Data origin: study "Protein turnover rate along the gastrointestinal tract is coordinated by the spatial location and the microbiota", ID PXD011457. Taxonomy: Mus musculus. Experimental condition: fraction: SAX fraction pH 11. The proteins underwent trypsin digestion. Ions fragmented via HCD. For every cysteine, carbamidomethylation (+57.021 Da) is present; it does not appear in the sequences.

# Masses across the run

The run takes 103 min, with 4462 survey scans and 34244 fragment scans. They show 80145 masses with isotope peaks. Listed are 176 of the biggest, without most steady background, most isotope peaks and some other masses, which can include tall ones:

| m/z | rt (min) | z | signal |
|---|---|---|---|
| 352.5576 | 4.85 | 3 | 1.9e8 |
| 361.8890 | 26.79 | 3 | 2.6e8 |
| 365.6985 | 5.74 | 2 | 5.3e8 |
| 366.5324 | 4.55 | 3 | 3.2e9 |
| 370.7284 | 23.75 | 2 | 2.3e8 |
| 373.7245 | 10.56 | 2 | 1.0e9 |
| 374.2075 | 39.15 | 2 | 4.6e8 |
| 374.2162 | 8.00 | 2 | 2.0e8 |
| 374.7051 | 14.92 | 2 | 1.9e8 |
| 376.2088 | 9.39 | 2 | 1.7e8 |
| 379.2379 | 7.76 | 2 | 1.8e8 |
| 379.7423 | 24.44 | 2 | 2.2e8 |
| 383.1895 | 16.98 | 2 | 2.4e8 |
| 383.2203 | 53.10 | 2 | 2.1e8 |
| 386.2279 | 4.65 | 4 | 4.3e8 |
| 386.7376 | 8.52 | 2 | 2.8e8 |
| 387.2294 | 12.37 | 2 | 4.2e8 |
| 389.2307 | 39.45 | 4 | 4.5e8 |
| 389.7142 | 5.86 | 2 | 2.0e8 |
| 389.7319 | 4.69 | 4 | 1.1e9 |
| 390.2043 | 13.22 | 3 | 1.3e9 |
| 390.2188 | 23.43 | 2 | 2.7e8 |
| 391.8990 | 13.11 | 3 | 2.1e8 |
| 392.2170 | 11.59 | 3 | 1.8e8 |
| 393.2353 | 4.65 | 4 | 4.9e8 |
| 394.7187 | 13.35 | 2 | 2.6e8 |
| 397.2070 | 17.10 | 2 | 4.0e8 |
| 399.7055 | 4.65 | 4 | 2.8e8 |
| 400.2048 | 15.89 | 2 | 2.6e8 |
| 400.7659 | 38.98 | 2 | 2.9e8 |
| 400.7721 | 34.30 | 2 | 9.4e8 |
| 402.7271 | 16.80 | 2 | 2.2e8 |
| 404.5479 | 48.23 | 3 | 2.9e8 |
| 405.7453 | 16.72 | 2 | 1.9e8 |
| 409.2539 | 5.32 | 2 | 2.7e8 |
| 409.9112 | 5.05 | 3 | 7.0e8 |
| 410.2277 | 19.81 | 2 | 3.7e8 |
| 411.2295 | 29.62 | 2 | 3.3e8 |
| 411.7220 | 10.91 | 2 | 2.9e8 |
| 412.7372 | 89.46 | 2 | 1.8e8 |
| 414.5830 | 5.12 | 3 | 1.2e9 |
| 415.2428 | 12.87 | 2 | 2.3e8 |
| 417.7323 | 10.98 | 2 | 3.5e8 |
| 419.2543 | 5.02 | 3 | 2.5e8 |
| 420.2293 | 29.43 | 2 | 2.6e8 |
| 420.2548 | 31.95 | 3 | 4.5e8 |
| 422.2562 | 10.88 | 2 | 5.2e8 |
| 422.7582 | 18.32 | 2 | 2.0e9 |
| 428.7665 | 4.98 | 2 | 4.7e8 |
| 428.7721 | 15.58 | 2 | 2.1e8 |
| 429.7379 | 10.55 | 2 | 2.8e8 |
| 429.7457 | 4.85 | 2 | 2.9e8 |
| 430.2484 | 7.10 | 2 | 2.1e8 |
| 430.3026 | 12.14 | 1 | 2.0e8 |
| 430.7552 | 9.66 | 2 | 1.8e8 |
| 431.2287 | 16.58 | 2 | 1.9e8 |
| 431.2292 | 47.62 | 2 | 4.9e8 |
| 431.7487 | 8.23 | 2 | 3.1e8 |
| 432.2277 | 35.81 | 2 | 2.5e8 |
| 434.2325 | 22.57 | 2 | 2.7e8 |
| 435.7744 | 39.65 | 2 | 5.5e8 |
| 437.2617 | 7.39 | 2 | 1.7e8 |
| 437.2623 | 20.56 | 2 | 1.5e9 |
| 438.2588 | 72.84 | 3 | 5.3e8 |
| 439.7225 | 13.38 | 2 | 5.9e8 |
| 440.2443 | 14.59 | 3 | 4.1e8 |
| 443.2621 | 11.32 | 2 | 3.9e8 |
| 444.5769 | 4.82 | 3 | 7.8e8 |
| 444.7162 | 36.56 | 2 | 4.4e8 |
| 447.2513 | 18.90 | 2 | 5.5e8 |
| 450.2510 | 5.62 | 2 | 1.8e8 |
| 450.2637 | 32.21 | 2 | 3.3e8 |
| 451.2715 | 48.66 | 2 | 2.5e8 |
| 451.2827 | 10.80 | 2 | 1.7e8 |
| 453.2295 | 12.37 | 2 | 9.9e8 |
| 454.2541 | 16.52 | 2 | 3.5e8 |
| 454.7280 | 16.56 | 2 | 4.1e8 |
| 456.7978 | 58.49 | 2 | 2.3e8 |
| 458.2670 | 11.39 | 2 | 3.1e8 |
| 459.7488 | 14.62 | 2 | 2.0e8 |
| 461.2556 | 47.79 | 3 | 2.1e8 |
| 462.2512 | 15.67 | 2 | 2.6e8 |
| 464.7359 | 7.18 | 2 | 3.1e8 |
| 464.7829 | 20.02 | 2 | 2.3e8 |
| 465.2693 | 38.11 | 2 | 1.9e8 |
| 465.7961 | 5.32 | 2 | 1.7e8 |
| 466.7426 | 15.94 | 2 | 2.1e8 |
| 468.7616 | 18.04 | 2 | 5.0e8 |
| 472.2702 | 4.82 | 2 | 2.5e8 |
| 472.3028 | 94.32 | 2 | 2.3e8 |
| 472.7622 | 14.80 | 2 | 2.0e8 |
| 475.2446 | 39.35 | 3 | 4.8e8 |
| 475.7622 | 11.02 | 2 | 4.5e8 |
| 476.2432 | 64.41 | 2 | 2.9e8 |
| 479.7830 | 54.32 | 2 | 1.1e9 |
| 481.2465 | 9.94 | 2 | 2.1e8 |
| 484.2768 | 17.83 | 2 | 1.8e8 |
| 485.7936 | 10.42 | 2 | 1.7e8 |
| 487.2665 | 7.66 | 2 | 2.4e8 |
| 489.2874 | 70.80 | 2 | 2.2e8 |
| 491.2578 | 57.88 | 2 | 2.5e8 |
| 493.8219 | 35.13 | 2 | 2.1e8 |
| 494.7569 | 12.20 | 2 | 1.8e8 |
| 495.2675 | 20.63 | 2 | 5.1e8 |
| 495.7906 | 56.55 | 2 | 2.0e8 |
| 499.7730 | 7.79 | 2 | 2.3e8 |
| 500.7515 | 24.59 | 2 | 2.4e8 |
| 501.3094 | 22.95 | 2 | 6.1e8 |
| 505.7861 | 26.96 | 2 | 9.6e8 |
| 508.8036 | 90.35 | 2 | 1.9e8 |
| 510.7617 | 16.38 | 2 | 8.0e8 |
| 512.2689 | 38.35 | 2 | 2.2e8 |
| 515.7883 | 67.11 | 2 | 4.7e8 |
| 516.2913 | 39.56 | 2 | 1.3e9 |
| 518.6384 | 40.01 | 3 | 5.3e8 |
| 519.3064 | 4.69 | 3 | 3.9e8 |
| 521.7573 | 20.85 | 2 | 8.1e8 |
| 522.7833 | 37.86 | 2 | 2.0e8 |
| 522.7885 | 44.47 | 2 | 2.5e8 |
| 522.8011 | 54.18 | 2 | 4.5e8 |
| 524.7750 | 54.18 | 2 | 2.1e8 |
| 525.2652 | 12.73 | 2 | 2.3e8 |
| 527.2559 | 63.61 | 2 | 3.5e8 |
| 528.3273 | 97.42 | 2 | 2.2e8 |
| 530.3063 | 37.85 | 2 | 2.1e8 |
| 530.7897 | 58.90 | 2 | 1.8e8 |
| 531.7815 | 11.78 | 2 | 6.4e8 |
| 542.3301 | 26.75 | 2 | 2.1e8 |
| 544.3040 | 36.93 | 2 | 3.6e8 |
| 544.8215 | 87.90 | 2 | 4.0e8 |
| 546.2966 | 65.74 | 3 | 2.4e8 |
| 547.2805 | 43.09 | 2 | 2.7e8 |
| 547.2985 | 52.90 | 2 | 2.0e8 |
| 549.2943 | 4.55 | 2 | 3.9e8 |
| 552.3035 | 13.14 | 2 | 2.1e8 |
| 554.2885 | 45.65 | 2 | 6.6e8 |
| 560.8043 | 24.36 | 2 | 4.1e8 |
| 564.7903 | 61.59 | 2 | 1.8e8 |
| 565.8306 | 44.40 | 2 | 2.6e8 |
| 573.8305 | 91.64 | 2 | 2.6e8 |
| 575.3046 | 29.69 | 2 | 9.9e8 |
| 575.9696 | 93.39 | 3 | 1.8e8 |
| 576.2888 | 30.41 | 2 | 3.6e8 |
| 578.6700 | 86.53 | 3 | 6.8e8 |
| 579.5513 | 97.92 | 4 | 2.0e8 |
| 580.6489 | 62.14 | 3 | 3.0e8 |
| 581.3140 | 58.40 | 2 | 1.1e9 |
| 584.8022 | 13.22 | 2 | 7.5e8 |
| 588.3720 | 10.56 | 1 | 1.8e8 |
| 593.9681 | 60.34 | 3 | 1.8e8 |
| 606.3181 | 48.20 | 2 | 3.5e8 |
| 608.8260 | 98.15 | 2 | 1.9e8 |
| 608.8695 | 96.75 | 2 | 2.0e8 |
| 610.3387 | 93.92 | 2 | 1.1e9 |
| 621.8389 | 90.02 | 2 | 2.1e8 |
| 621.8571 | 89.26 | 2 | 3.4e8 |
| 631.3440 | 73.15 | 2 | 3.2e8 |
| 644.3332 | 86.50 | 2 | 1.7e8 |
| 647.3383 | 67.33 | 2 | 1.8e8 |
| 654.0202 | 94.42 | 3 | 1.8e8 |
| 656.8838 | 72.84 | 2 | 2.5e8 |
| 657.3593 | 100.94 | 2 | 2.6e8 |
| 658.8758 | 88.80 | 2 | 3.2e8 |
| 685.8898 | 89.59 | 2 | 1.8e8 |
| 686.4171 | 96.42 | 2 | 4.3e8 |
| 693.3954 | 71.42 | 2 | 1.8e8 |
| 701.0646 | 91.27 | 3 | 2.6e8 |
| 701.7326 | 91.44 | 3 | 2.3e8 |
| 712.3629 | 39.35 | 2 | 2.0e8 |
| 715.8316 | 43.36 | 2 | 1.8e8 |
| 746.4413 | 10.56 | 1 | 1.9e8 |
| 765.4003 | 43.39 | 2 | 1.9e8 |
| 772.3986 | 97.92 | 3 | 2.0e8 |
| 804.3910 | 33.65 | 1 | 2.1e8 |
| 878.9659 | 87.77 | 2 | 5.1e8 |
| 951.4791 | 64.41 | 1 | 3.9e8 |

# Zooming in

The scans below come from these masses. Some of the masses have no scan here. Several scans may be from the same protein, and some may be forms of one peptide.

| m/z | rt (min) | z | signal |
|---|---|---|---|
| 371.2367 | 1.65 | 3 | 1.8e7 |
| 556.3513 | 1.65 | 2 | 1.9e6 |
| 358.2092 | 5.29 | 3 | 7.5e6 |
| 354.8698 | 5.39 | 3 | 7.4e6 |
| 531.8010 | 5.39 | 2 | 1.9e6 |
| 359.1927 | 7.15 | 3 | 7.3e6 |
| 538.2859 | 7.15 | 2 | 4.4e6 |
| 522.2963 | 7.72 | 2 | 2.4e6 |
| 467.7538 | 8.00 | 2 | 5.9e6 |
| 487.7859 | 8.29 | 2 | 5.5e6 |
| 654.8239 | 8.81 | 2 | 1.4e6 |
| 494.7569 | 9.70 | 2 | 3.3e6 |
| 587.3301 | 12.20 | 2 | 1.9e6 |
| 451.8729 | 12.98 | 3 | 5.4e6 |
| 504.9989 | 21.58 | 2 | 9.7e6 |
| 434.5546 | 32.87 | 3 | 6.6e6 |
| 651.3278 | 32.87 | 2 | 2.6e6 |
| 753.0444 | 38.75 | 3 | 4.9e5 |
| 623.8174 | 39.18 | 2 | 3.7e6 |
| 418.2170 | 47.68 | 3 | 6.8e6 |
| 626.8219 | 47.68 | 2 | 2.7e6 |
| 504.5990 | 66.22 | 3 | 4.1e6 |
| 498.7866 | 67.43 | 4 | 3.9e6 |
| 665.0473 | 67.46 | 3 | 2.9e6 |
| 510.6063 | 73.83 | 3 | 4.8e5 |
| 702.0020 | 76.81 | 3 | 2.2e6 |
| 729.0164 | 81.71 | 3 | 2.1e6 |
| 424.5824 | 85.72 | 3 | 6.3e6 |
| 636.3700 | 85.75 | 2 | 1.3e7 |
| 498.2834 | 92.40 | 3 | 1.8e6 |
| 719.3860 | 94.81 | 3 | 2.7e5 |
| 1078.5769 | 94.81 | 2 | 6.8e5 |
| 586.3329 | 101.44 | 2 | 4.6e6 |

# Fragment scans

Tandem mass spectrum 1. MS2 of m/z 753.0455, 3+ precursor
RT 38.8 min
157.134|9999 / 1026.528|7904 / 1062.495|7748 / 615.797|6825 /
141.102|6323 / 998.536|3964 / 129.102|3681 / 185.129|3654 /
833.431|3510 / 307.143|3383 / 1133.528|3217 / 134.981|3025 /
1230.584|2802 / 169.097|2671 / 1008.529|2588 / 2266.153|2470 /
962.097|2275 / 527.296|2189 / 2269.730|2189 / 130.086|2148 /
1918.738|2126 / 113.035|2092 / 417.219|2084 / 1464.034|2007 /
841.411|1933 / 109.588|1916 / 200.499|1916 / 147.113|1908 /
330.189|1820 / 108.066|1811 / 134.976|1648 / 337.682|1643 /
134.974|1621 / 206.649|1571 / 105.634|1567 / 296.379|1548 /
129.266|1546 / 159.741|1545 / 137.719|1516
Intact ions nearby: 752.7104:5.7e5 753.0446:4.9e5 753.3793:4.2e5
Peak labels: 157.134 a2 | 1026.528 b10 | 1062.495 y10 | 615.797 y12^2 | 141.102 internal PA-28 | 998.536 a10 | 129.102 y1-18 | 185.129 b2 | 833.431 y7 | 307.143 y2 | 1133.528 y11 | 1230.584 y12 | 169.097 internal PA | 1008.529 b10-18 | 130.086 y1-17 | 417.219 y7^2 | 147.113 y1
Sequence: ALVARQENGSPAGGDARGLECK with an M+1 precursor, 90%
From: Acyl-CoA:lysophosphatidylglycerol acyltransferase 1 (Lpgat1, Q91YX5)

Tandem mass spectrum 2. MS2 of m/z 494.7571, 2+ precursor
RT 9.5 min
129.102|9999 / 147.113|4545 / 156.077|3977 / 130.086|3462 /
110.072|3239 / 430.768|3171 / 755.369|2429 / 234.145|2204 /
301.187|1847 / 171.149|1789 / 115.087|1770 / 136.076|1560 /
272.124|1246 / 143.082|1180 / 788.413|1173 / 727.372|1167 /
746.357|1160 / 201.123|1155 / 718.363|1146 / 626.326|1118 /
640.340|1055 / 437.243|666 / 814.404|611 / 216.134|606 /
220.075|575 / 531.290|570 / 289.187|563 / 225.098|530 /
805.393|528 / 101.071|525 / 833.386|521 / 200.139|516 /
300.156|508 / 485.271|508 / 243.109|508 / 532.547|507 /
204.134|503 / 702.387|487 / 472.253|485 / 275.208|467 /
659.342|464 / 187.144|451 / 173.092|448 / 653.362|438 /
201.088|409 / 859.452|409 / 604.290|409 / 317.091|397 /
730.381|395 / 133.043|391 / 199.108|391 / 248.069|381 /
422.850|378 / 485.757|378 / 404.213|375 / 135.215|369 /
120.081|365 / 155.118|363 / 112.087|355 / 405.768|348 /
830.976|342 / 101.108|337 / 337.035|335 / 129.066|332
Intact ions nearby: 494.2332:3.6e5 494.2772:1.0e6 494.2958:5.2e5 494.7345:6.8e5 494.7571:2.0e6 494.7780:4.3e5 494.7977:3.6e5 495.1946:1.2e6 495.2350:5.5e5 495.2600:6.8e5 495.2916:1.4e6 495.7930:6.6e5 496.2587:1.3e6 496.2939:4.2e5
Peak labels: 129.102 y1-18 | 147.113 y1 | 130.086 y1-17 | 755.369 b7 | 234.145 y2 | 727.372 a7 | 201.123 a2 | 626.326 b6 | 437.243 y8^2 | 216.134 y2-18 | 472.253 b4 | 604.290 y6 | 112.087 R-17 immonium | 101.108 K immonium
Sequence: DLRSPGESK, 99%
From: 2-Hydroxyacid oxidase 2 (Hao2, Q9NYQ2)

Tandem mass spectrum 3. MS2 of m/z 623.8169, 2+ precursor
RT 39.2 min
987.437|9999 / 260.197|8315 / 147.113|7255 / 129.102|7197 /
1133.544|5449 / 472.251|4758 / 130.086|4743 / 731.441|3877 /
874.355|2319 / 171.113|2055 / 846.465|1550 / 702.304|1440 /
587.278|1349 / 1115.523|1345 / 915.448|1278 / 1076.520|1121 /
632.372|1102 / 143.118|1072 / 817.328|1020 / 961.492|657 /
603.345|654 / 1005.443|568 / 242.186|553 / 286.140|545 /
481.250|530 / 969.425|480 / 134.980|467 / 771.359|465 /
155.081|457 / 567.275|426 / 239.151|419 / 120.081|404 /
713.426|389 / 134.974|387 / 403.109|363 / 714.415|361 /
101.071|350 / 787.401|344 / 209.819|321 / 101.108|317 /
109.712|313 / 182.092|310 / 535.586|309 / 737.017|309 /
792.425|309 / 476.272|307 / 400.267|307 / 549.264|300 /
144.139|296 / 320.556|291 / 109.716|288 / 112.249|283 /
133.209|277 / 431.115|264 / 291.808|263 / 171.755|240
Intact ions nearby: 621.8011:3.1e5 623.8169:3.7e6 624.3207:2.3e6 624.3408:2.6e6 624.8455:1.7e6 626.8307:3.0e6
Peak labels: 987.437 b9 | 260.197 y2 | 147.113 y1 | 129.102 y1-18 | 1133.544 y10 | 472.251 internal DVRT | 130.086 y1-17 | 731.441 y6 | 171.113 b2 | 846.465 y7 | 1115.523 y10-18 | 1076.520 y9 | 632.372 y5 | 143.118 a2 | 961.492 y8 | 242.186 y2-18 | 286.140 b3 | 481.250 y8^2 | 969.425 b9-18 | 771.359 b7 | 567.275 y10^2 | 713.426 y6-18 | 403.109 internal GDDD | 714.415 y6-17 | 101.108 K immonium | 476.272 y4
Sequence: LGDDDVRTDLK, 99%
From: Caprin-1 (Caprin1, Q60865)

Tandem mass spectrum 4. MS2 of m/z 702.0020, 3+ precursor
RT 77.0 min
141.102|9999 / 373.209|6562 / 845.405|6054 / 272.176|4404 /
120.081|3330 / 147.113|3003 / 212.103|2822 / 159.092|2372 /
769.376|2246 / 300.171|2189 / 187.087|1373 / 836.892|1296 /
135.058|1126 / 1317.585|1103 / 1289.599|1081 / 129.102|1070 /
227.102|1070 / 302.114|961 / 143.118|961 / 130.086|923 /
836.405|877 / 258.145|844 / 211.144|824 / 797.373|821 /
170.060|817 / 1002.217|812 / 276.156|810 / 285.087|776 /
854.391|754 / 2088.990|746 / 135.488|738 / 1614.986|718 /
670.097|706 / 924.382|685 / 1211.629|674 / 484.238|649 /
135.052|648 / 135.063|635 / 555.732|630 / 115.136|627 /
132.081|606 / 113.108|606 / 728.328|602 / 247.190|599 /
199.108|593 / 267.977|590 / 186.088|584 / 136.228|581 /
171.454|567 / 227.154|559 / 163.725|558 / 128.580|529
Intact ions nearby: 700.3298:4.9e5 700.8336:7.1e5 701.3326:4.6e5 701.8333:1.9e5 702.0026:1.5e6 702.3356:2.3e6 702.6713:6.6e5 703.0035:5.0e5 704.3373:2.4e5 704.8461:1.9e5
Peak labels: 373.209 y3 | 845.405 y15^2 | 272.176 a2 | 120.081 F immonium | 147.113 y1 | 159.092 W immonium | 300.171 b2 | 836.892 y15-17^2 | 1317.585 y12-18 | 129.102 y1-18 | 227.102 internal PE | 302.114 internal WD | 130.086 y1-17 | 258.145 y2-18 | 276.156 y2 | 484.238 y4-17 | 199.108 internal TP | 186.088 internal NA
Sequence: LWDPRTPCNAGTFSQPEK, 90%
From: Mitotic checkpoint protein BUB3 (Bub3, Q9WVA3)

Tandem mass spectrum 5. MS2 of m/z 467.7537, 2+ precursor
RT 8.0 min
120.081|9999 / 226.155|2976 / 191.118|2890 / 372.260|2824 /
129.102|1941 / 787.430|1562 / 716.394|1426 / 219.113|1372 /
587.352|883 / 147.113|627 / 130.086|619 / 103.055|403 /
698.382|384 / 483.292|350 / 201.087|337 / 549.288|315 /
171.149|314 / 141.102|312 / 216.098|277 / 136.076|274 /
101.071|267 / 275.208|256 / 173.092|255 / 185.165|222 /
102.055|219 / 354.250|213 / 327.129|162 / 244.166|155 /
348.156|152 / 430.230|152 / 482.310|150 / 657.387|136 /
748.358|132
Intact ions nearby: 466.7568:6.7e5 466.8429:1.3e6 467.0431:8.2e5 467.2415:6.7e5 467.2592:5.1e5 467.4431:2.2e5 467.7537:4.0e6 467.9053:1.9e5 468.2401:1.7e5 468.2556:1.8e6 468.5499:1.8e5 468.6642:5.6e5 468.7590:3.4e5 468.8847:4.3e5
Peak labels: 120.081 F immonium | 226.155 internal PK | 191.118 a2 | 372.260 y3 | 129.102 y1-18 | 787.430 y7 | 716.394 y6 | 219.113 b2 | 587.352 y5 | 147.113 y1 | 130.086 y1-17 | 698.382 y6-18 | 483.292 y4-17 | 201.087 internal AE | 216.098 internal SQ | 101.071 Q immonium | 275.208 y2 | 173.092 internal AE-28 | 102.055 E immonium | 354.250 y3-18 | 348.156 b3 | 482.310 y4-18
Sequence: FAESQPKK, 99%
From: Elongation factor 1-gamma (Eef1g, Q9D8N0)

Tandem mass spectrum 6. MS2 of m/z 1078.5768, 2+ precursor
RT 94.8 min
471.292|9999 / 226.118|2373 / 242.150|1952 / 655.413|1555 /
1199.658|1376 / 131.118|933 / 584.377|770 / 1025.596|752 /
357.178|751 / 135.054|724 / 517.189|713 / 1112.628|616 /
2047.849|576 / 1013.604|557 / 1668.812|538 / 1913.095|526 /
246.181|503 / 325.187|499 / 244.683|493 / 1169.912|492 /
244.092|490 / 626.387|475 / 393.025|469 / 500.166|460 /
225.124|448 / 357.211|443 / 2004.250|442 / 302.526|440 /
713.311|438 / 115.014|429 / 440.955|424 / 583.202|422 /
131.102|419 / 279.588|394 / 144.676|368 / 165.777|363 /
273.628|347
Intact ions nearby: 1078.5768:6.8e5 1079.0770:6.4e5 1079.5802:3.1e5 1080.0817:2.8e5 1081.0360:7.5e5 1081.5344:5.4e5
Peak labels: 471.292 y4 | 226.118 internal PQ | 242.150 b2 | 655.413 y6 | 1199.658 y12 | 584.377 y5 | 1025.596 y10 | 357.178 b3 | 1112.628 y11 | 246.181 y2 | 325.187 internal PQV | 244.092 internal QD | 225.124 b2-17 | 357.211 y3-17 | 713.311 b7-18
Sequence: IQDTGDTILSSPSSVALPQVK, 90%
From: Glucocorticoid receptor (Nr3c1, P06537)

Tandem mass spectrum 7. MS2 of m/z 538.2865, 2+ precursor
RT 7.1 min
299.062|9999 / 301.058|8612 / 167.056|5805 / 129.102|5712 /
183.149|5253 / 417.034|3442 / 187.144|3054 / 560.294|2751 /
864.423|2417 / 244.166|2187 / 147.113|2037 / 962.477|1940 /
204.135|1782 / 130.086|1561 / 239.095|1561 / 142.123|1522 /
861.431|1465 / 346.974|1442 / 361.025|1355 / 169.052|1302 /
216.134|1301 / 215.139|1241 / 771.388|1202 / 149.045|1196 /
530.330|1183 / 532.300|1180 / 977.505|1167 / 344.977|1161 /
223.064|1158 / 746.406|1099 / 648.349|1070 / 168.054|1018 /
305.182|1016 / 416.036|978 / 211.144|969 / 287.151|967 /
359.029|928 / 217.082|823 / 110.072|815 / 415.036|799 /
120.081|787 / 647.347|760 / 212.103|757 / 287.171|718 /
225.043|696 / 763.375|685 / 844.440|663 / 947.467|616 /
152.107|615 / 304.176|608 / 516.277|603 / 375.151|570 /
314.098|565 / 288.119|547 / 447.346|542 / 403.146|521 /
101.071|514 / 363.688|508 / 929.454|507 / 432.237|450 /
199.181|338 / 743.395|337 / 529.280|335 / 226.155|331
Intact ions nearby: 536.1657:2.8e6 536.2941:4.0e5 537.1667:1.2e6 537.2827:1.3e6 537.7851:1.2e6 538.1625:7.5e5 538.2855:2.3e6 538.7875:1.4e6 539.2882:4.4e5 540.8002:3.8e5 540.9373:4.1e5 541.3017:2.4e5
Peak labels: 129.102 y1-18 | 560.294 b4 | 147.113 y1 | 204.135 y2 | 130.086 y1-17 | 771.388 b6 | 532.300 a4 | 305.182 y3 | 287.151 b2-17 | 120.081 F immonium | 287.171 y3-18 | 304.176 b2 | 516.277 y5 | 101.071 Q immonium | 929.454 b8 | 432.237 b3 | 743.395 a6 | 529.280 p-18^2
Sequence: FRQQPNTGK, 99%
From: Integrin beta-4 (Itgb4, A2A863)

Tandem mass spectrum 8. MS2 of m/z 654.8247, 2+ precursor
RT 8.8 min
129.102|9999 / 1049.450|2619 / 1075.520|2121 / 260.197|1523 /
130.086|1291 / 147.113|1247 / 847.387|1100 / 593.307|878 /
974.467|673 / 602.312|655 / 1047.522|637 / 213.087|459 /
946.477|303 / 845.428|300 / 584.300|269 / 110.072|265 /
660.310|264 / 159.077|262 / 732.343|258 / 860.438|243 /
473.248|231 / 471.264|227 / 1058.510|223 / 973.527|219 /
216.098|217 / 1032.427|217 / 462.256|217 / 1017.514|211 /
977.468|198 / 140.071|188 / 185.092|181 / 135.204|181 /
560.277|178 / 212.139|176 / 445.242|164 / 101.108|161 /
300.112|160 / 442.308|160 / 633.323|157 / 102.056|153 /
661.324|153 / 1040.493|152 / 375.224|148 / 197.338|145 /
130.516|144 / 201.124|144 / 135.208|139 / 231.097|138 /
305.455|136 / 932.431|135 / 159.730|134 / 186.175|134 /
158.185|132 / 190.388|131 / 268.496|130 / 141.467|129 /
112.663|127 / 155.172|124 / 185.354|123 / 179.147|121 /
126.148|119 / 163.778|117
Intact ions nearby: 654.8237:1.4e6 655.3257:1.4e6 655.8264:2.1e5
Peak labels: 129.102 y1-18 | 1049.450 b10 | 260.197 y2 | 130.086 y1-17 | 147.113 y1 | 847.387 b8 | 732.343 y7-17 | 473.248 b4 | 1032.427 b10-17 | 462.256 y4 | 560.277 b5 | 101.108 K immonium | 661.324 b6 | 375.224 y3
Sequence: RSQTSTADSDLK, 99%
From: MAP/microtubule affinity-regulating kinase 3 (Mark3, Q03141)

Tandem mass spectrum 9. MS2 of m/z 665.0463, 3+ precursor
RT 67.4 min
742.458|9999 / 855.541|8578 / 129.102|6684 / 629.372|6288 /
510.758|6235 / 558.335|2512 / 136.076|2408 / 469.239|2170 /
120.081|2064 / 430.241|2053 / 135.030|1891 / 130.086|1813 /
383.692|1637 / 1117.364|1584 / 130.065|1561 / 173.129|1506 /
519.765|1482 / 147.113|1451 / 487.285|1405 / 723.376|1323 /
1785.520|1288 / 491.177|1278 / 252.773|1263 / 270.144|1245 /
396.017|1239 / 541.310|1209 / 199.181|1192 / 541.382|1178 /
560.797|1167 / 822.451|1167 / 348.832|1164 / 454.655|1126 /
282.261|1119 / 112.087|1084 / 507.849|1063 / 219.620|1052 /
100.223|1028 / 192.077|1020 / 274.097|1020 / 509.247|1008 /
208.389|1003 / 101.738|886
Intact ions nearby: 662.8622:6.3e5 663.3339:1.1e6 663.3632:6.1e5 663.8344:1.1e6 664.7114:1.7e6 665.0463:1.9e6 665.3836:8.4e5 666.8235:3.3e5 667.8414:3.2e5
Peak labels: 742.458 y7 | 855.541 y8 | 129.102 y1-18 | 629.372 y6 | 510.758 b9-18^2 | 558.335 y5 | 469.239 b8^2 | 120.081 b2-18^2 | 130.086 y1-17 | 519.765 b9^2 | 147.113 y1 | 723.376 b6 | 541.310 y5-17 | 822.451 b7 | 112.087 R-17 immonium | 509.247 b4
Sequence: KQDHTIVDTVLLAPRSAK with an M+1 precursor, 99%
From: Integrin beta-4 (Itgb4, A2A863)

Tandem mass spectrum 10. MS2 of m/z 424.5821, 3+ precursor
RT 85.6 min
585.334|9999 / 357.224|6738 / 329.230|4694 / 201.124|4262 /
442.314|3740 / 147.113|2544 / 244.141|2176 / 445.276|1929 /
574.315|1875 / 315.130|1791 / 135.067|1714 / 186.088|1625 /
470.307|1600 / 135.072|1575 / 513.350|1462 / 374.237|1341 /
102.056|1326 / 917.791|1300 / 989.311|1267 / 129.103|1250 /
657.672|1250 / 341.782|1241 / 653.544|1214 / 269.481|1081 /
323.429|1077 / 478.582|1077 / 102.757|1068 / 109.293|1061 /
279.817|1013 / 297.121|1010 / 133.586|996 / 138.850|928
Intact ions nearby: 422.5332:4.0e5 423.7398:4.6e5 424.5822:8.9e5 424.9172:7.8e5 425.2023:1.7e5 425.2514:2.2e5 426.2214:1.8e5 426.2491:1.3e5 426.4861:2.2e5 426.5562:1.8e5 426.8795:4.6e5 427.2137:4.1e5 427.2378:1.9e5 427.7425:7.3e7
Peak labels: 585.334 b5 | 357.224 b3 | 329.230 a3 | 201.124 internal SL | 442.314 a4 | 147.113 y1 | 244.141 b2 | 445.276 y4 | 574.315 y5 | 315.130 internal EAN | 186.088 internal AN | 470.307 b4 | 374.237 y3 | 102.056 E immonium | 129.103 y1-18 | 297.121 internal EAN-18
Sequence: RSLLDLEANIK, 99%
From: 2-Hydroxyacid oxidase 2 (Hao2, Q9NYQ2)

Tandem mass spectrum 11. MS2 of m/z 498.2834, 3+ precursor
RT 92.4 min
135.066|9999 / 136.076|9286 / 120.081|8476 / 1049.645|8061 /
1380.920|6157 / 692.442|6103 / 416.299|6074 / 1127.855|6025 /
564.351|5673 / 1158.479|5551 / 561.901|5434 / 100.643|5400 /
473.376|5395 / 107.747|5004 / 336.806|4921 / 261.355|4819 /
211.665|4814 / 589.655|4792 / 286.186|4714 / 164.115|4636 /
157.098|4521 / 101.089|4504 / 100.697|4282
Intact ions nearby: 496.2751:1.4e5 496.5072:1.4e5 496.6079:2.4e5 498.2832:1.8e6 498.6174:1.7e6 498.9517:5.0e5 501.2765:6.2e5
Peak labels: 136.076 Y immonium | 120.081 F immonium | 1049.645 y8 | 692.442 y5 | 416.299 y3 | 286.186 y2-17
Sequence: VPSCPFIYIIRK, 90%
From: Nuclear pore complex protein Nup85 (Nup85, Q8R480)

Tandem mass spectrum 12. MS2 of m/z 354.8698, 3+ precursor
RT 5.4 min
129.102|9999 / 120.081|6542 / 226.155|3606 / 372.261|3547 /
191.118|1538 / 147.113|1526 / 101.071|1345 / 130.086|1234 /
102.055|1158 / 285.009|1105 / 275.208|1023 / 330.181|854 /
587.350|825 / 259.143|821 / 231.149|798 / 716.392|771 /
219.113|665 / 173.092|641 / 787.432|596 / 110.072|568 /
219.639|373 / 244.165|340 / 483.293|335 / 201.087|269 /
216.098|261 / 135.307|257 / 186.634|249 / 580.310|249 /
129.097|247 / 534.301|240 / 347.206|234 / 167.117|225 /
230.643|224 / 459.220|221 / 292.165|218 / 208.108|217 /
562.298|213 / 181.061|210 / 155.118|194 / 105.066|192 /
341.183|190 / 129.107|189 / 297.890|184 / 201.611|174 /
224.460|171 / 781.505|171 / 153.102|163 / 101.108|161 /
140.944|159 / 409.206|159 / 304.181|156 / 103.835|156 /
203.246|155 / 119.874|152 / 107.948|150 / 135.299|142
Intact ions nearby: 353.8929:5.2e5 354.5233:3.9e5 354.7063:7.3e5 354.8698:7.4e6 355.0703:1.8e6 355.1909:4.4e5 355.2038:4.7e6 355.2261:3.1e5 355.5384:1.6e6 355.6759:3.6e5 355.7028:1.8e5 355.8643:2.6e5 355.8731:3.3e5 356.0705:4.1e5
Compared with scan 5, the neutral mass is about 128.09 Da heavier. The peaks in common include scan 5's y1, y2, y3, y5, y6 and y7. Shifted by that mass: scan 5's b2 to 347.206 (b3 here).
Peak labels: 129.102 y1-18 | 120.081 F immonium | 226.155 internal PK | 372.261 y3 | 191.118 internal FA-28 | 147.113 y1 | 101.071 Q immonium | 130.086 y1-17 | 102.055 E immonium | 275.208 y2 | 330.181 b3-17 | 587.350 y5 | 259.143 b2-17 | 716.392 y6 | 219.113 internal FA | 173.092 internal AE-28 | 787.432 y7 | 483.293 y4-17 | 201.087 internal AE | 216.098 internal SQ | 186.634 y3^2 | 347.206 b3 | 459.220 b4-17 | 101.108 a1
Sequence: KFAESQPKK, 99%
From: Elongation factor 1-gamma (Eef1g, Q9D8N0)

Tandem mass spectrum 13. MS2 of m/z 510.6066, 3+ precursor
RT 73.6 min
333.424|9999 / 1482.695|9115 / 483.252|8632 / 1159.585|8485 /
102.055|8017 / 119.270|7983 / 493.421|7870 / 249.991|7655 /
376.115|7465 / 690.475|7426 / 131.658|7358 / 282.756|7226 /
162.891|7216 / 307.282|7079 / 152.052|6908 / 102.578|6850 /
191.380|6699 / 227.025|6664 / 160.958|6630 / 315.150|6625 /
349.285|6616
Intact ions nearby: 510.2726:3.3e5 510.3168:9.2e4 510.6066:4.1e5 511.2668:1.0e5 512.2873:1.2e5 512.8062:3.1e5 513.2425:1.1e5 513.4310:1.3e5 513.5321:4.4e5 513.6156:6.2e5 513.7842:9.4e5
Peak labels: no ion series assigned
Sequence: unidentified

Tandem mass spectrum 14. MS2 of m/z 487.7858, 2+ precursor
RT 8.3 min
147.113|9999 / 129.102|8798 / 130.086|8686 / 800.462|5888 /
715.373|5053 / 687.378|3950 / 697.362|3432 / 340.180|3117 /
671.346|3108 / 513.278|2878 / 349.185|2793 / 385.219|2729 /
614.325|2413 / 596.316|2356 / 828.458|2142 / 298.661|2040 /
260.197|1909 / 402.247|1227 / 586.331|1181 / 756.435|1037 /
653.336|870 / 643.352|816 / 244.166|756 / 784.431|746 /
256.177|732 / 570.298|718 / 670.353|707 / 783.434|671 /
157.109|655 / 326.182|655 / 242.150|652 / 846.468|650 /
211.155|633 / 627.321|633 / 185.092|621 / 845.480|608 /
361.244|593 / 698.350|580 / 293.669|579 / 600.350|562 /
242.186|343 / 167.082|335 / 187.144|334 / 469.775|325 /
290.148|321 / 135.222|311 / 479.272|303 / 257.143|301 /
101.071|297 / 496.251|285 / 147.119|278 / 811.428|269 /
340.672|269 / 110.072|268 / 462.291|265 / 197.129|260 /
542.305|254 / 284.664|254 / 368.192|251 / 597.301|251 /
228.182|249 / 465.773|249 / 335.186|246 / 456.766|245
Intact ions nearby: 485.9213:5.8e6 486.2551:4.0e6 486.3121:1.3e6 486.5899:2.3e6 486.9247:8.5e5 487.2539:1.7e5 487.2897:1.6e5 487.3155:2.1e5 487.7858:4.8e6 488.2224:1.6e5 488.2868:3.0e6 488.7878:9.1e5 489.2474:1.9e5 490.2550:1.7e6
Peak labels: 147.113 y1 | 129.102 y1-18 | 130.086 y1-17 | 800.462 a7 | 715.373 b6 | 687.378 a6 | 697.362 b6-18 | 513.278 b4 | 349.185 b6-18^2 | 385.219 b3 | 614.325 b5 | 596.316 b5-18 | 828.458 b7 | 298.661 b5-18^2 | 260.197 y2 | 586.331 a5 | 256.177 b2 | 361.244 y3 | 698.350 b6-17 | 242.186 y2-18 | 479.272 p-17^2 | 257.143 b4^2 | 101.071 Q immonium | 496.251 b4-17 | 811.428 b7-17 | 462.291 y4 | 368.192 b3-17 | 597.301 b5-17 | 228.182 a2
Sequence: RVEQTTLK, 99%
From: TBC1 domain family member 13 (Tbc1d13, Q8R3D1)

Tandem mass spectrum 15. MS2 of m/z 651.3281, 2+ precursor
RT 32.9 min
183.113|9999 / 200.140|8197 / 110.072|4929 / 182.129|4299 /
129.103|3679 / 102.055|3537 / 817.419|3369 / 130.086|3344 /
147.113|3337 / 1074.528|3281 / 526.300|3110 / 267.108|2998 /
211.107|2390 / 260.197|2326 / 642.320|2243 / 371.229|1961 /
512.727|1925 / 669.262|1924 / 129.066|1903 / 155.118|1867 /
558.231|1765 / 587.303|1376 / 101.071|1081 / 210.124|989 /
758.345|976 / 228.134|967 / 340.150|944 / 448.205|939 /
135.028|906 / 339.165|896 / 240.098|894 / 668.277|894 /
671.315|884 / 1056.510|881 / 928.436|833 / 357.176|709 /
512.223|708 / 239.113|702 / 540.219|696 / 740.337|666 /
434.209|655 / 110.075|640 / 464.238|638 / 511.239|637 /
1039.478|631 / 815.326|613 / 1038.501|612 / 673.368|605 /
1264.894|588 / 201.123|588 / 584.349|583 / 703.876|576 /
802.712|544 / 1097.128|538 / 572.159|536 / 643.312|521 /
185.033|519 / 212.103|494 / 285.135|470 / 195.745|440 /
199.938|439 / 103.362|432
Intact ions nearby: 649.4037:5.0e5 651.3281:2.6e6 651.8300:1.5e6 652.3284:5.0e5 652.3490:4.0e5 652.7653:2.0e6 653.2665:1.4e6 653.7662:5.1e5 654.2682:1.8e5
Peak labels: 200.140 a2 | 110.072 H immonium | 129.103 y1-18 | 102.055 E immonium | 817.419 y7 | 130.086 y1-17 | 147.113 y1 | 1074.528 y9 | 526.300 y4 | 267.108 internal HE | 211.107 b2-17 | 260.197 y2 | 642.320 p-18^2 | 371.229 y3-18 | 512.727 b9-18^2 | 587.303 y10^2 | 101.071 a1 | 210.124 b2-18 | 758.345 b7-18 | 228.134 b2 | 340.150 b3-17 | 448.205 b8-18^2 | 339.165 b3-18 | 1056.510 y9-18 | 357.176 b3 | 239.113 internal HE-28 | 464.238 y8-18^2 | 673.368 y5 | 285.135 internal FH
Sequence: QVEQGSFHELK, 99%
From: Integrin beta-4 (Itgb4, A2A863)

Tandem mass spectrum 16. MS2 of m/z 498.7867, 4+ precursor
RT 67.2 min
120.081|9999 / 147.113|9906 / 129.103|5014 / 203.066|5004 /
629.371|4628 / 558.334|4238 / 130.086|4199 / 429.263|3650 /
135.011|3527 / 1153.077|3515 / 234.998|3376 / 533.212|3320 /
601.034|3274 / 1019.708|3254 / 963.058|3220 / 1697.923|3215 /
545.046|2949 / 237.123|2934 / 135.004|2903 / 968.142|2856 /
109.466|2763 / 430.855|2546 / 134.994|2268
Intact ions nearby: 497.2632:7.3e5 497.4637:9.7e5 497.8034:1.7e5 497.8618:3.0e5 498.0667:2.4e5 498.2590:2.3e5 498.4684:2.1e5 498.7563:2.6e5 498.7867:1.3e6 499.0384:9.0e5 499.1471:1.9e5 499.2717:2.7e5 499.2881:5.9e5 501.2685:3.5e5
Peak labels: 147.113 y1 | 129.103 y1-18 | 629.371 y6 | 558.334 y5 | 130.086 y1-17
Sequence: KQDHTIVDTVLLAPRSAK, 60%
From: Integrin beta-4 (Itgb4, A2A863), if the peptide is right

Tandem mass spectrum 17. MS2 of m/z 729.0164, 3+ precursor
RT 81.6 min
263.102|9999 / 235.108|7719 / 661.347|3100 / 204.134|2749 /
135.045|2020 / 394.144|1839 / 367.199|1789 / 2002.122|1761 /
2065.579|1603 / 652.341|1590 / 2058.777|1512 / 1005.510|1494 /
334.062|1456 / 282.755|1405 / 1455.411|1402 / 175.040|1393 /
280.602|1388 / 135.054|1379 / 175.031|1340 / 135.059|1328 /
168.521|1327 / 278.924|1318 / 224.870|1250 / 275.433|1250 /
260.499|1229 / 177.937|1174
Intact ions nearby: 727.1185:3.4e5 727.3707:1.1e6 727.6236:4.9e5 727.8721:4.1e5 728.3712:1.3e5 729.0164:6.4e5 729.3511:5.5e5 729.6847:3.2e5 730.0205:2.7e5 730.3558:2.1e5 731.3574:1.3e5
Peak labels: 263.102 b2 | 235.108 a2 | 661.347 y14^2 | 204.134 y2 | 394.144 b3 | 367.199 y3 | 652.341 y14-18^2
Sequence: DFMIQGGDPTGTGRGGASIYGK, 60%
From: Peptidyl-prolyl cis-trans isomerase-like 1 (Ppil1, Q9D0W5), if the peptide is right

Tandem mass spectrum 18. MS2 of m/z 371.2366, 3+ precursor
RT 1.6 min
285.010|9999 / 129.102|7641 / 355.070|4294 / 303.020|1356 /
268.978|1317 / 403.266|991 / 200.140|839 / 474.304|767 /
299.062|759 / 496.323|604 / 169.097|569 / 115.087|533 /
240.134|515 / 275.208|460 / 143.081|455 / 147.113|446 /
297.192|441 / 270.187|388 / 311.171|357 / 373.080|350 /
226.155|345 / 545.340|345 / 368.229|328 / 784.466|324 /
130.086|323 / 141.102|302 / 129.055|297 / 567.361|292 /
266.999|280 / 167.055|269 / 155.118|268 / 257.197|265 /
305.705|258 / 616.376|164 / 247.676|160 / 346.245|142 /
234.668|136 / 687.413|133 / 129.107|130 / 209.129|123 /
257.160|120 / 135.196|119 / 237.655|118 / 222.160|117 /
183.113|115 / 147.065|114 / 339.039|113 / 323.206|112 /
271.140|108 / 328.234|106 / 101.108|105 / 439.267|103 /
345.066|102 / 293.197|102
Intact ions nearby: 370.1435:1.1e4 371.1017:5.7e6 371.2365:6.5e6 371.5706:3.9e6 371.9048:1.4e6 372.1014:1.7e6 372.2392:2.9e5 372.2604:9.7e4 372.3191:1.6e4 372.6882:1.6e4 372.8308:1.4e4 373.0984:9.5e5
Peak labels: 129.102 y1-18 | 403.266 y4 | 200.140 b2 | 474.304 y5 | 496.323 b5 | 275.208 y2 | 147.113 y1 | 545.340 y6 | 784.466 y9 | 130.086 y1-17 | 567.361 b6 | 257.197 y2-18 | 616.376 y7 | 346.245 y3 | 687.413 y8 | 237.655 y5^2 | 183.113 b2-17 | 328.234 b3 | 101.108 K immonium
Sequence: AKKPAAAAGAKK, 99%
From: Histone H1.3 (H1-3, P43277) (or a close relative)

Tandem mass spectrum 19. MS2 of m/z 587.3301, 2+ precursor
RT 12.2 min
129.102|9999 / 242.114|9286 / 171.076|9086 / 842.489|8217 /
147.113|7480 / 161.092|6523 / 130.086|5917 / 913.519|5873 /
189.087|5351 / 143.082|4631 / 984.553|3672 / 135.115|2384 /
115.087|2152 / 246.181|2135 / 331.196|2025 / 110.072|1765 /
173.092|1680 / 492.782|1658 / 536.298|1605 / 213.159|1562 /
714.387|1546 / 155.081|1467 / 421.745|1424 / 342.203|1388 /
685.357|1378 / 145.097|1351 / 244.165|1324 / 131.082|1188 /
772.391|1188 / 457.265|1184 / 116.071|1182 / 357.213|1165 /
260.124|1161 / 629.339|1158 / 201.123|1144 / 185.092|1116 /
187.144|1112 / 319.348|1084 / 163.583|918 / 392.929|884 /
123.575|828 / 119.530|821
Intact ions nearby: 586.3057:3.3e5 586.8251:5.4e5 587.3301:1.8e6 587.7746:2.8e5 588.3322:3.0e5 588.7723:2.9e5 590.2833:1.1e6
Peak labels: 129.102 y1-18 | 242.114 b3-18 | 171.076 b2-18 | 842.489 y8 | 147.113 y1 | 161.092 a2 | 130.086 y1-17 | 913.519 y9 | 189.087 b2 | 143.082 internal AA | 984.553 y10 | 115.087 internal AA-28 | 331.196 y3 | 492.782 y10^2 | 536.298 y11^2 | 714.387 b8 | 421.745 y8^2 | 457.265 y9^2 | 260.124 b3 | 185.092 internal PS
Sequence: TSAAGGLRQPSK with an M+1 precursor, 90%
From: Rho GTPase-activating protein 27 (Arhgap27, A2AB59)

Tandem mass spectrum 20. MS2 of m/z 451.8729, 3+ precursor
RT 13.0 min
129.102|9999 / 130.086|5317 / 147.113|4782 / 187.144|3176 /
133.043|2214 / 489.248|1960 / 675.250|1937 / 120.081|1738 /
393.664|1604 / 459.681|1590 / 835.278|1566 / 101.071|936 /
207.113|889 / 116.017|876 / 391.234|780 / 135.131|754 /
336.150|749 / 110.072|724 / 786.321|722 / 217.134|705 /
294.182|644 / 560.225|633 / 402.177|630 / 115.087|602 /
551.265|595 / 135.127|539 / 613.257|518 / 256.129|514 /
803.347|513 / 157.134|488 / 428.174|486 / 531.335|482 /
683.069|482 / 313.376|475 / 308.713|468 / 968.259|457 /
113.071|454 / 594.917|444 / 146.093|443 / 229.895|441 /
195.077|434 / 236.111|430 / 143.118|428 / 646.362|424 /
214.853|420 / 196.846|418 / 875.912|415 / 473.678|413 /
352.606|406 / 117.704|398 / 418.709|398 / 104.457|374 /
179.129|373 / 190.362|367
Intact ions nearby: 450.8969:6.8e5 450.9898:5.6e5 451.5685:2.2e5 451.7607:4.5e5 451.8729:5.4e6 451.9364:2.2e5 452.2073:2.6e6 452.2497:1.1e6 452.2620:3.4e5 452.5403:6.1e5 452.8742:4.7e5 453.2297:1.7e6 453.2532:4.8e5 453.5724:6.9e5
Peak labels: 129.102 y1-18 | 130.086 y1-17 | 147.113 y1 | 133.043 C(cam) immonium | 120.081 F immonium | 393.664 b7-17^2 | 391.234 y3 | 336.150 b6-17^2 | 786.321 b7-17 | 294.182 y2 | 402.177 b7^2 | 551.265 y4 | 613.257 y10^2 | 803.347 b7 | 473.678 b8-17^2
Sequence: KGRACDDCPFK, 99%
From: Integrin beta-4 (Itgb4, A2A863)

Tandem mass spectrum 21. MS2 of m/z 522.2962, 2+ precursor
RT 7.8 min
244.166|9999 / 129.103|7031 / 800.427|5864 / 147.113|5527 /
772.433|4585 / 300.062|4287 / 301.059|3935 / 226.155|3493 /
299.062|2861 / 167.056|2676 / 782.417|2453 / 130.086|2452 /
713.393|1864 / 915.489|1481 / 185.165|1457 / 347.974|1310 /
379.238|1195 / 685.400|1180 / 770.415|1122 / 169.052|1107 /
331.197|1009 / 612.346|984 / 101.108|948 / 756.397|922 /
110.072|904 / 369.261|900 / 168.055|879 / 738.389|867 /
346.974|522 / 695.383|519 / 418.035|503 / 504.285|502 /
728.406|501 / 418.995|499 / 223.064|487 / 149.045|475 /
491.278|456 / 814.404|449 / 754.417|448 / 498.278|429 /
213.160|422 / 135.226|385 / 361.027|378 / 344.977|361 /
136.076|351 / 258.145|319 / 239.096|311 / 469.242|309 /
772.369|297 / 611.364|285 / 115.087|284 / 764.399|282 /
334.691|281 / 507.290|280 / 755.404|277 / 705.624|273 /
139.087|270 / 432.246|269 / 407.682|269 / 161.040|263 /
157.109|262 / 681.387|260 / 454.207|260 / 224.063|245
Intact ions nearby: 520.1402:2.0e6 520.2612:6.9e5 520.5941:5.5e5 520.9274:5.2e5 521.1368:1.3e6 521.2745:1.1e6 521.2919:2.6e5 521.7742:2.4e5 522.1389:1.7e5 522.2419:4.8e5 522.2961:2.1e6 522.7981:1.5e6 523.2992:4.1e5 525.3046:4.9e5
Peak labels: 244.166 y2 | 129.103 y1-18 | 800.427 b7 | 147.113 y1 | 772.433 a7 | 226.155 y2-18 | 782.417 b7-18 | 130.086 y1-17 | 713.393 b6 | 185.165 a2 | 685.400 a6 | 331.197 y3 | 612.346 b5 | 101.108 K immonium | 369.261 b3 | 695.383 b6-18 | 814.404 y7-17 | 213.160 b2 | 432.246 y4
Sequence: VLRENTSPK, 99%
From: Receptor tyrosine-protein kinase erbB-2 (Erbb2, P70424)

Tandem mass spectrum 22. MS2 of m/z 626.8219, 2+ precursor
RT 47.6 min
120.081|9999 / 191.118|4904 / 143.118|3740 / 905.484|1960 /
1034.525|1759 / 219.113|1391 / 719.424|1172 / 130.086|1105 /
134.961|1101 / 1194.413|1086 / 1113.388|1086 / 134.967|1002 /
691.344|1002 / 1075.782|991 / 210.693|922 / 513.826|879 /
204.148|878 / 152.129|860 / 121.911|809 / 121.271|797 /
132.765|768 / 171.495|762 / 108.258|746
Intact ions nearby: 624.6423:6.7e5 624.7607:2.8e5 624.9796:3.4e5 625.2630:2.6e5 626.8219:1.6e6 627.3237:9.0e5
Peak labels: 120.081 F immonium | 191.118 a2 | 905.484 y8 | 1034.525 y9 | 219.113 b2 | 719.424 y6 | 130.086 y1-17
Sequence: FAEGEATLRMK, 90%
From: Glutamine--tRNA ligase (Qars1, Q8BML9)

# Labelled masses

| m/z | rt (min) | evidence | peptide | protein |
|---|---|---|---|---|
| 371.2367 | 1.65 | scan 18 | AKKPAAAAGAKK | H1-3 (or a close relative) |
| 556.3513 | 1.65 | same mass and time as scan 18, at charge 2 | AKKPAAAAGAKK | H1-3 (or a close relative) |
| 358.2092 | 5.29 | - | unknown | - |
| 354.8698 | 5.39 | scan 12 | KFAESQPKK | Eef1g |
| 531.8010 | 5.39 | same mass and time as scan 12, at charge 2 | KFAESQPKK | Eef1g |
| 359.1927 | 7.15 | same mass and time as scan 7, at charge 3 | FRQQPNTGK | Itgb4 |
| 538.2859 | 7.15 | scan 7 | FRQQPNTGK | Itgb4 |
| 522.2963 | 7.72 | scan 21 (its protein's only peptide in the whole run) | VLRENTSPK | Erbb2 (rests on one peptide) |
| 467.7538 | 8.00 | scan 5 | FAESQPKK | Eef1g |
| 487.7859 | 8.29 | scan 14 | RVEQTTLK | Tbc1d13 |
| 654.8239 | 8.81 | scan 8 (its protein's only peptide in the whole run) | RSQTSTADSDLK | Mark3 (rests on one peptide) |
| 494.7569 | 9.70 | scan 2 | DLRSPGESK | Hao2 |
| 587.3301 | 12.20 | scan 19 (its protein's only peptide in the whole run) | TSAAGGLRQPSK with an M+1 precursor | Arhgap27 (rests on one peptide) |
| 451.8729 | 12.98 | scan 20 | KGRACDDCPFK | Itgb4 |
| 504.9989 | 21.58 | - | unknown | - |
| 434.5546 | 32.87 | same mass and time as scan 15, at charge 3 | QVEQGSFHELK | Itgb4 |
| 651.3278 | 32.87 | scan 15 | QVEQGSFHELK | Itgb4 |
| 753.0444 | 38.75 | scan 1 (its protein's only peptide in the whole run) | ALVARQENGSPAGGDARGLECK with an M+1 precursor | Lpgat1 (rests on one peptide) |
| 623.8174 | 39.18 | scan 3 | LGDDDVRTDLK | Caprin1 |
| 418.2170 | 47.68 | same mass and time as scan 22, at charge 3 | FAEGEATLRMK | Qars1 |
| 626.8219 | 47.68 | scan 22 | FAEGEATLRMK | Qars1 |
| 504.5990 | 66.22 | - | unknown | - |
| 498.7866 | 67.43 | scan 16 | KQDHTIVDTVLLAPRSAK (uncertain) | Itgb4, if the peptide is right |
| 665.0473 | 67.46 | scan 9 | KQDHTIVDTVLLAPRSAK with an M+1 precursor | Itgb4 |
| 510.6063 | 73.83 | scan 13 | unknown | - |
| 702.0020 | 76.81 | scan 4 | LWDPRTPCNAGTFSQPEK | Bub3 |
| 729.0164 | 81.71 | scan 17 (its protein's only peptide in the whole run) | DFMIQGGDPTGTGRGGASIYGK (uncertain) | Ppil1, if the peptide is right (rests on one peptide) |
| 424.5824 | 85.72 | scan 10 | RSLLDLEANIK | Hao2 |
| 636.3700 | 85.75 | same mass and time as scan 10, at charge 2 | RSLLDLEANIK | Hao2 |
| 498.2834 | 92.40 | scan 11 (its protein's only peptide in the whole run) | VPSCPFIYIIRK | Nup85 (rests on one peptide) |
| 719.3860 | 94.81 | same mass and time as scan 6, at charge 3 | IQDTGDTILSSPSSVALPQVK | Nr3c1 |
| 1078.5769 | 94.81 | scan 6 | IQDTGDTILSSPSSVALPQVK | Nr3c1 |
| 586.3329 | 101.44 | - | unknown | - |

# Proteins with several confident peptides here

- Scans 2 and 10: 2 peptides of 2-Hydroxyacid oxidase 2 (Hao2, Q9NYQ2). These scans cover residues 170-180 and 183-191 of its 353 residues.
- Scans 5 and 12: 2 peptides of Elongation factor 1-gamma (Eef1g, Q9D8N0). These scans cover residues 220-228 of its 437 residues.
- Scans 7, 9, 15 and 20: 4 peptides of Integrin beta-4 (Itgb4, A2A863). These scans cover residues 646-656, 871-897 and 907-917 of its 1818 residues. Scan 16 may belong here too.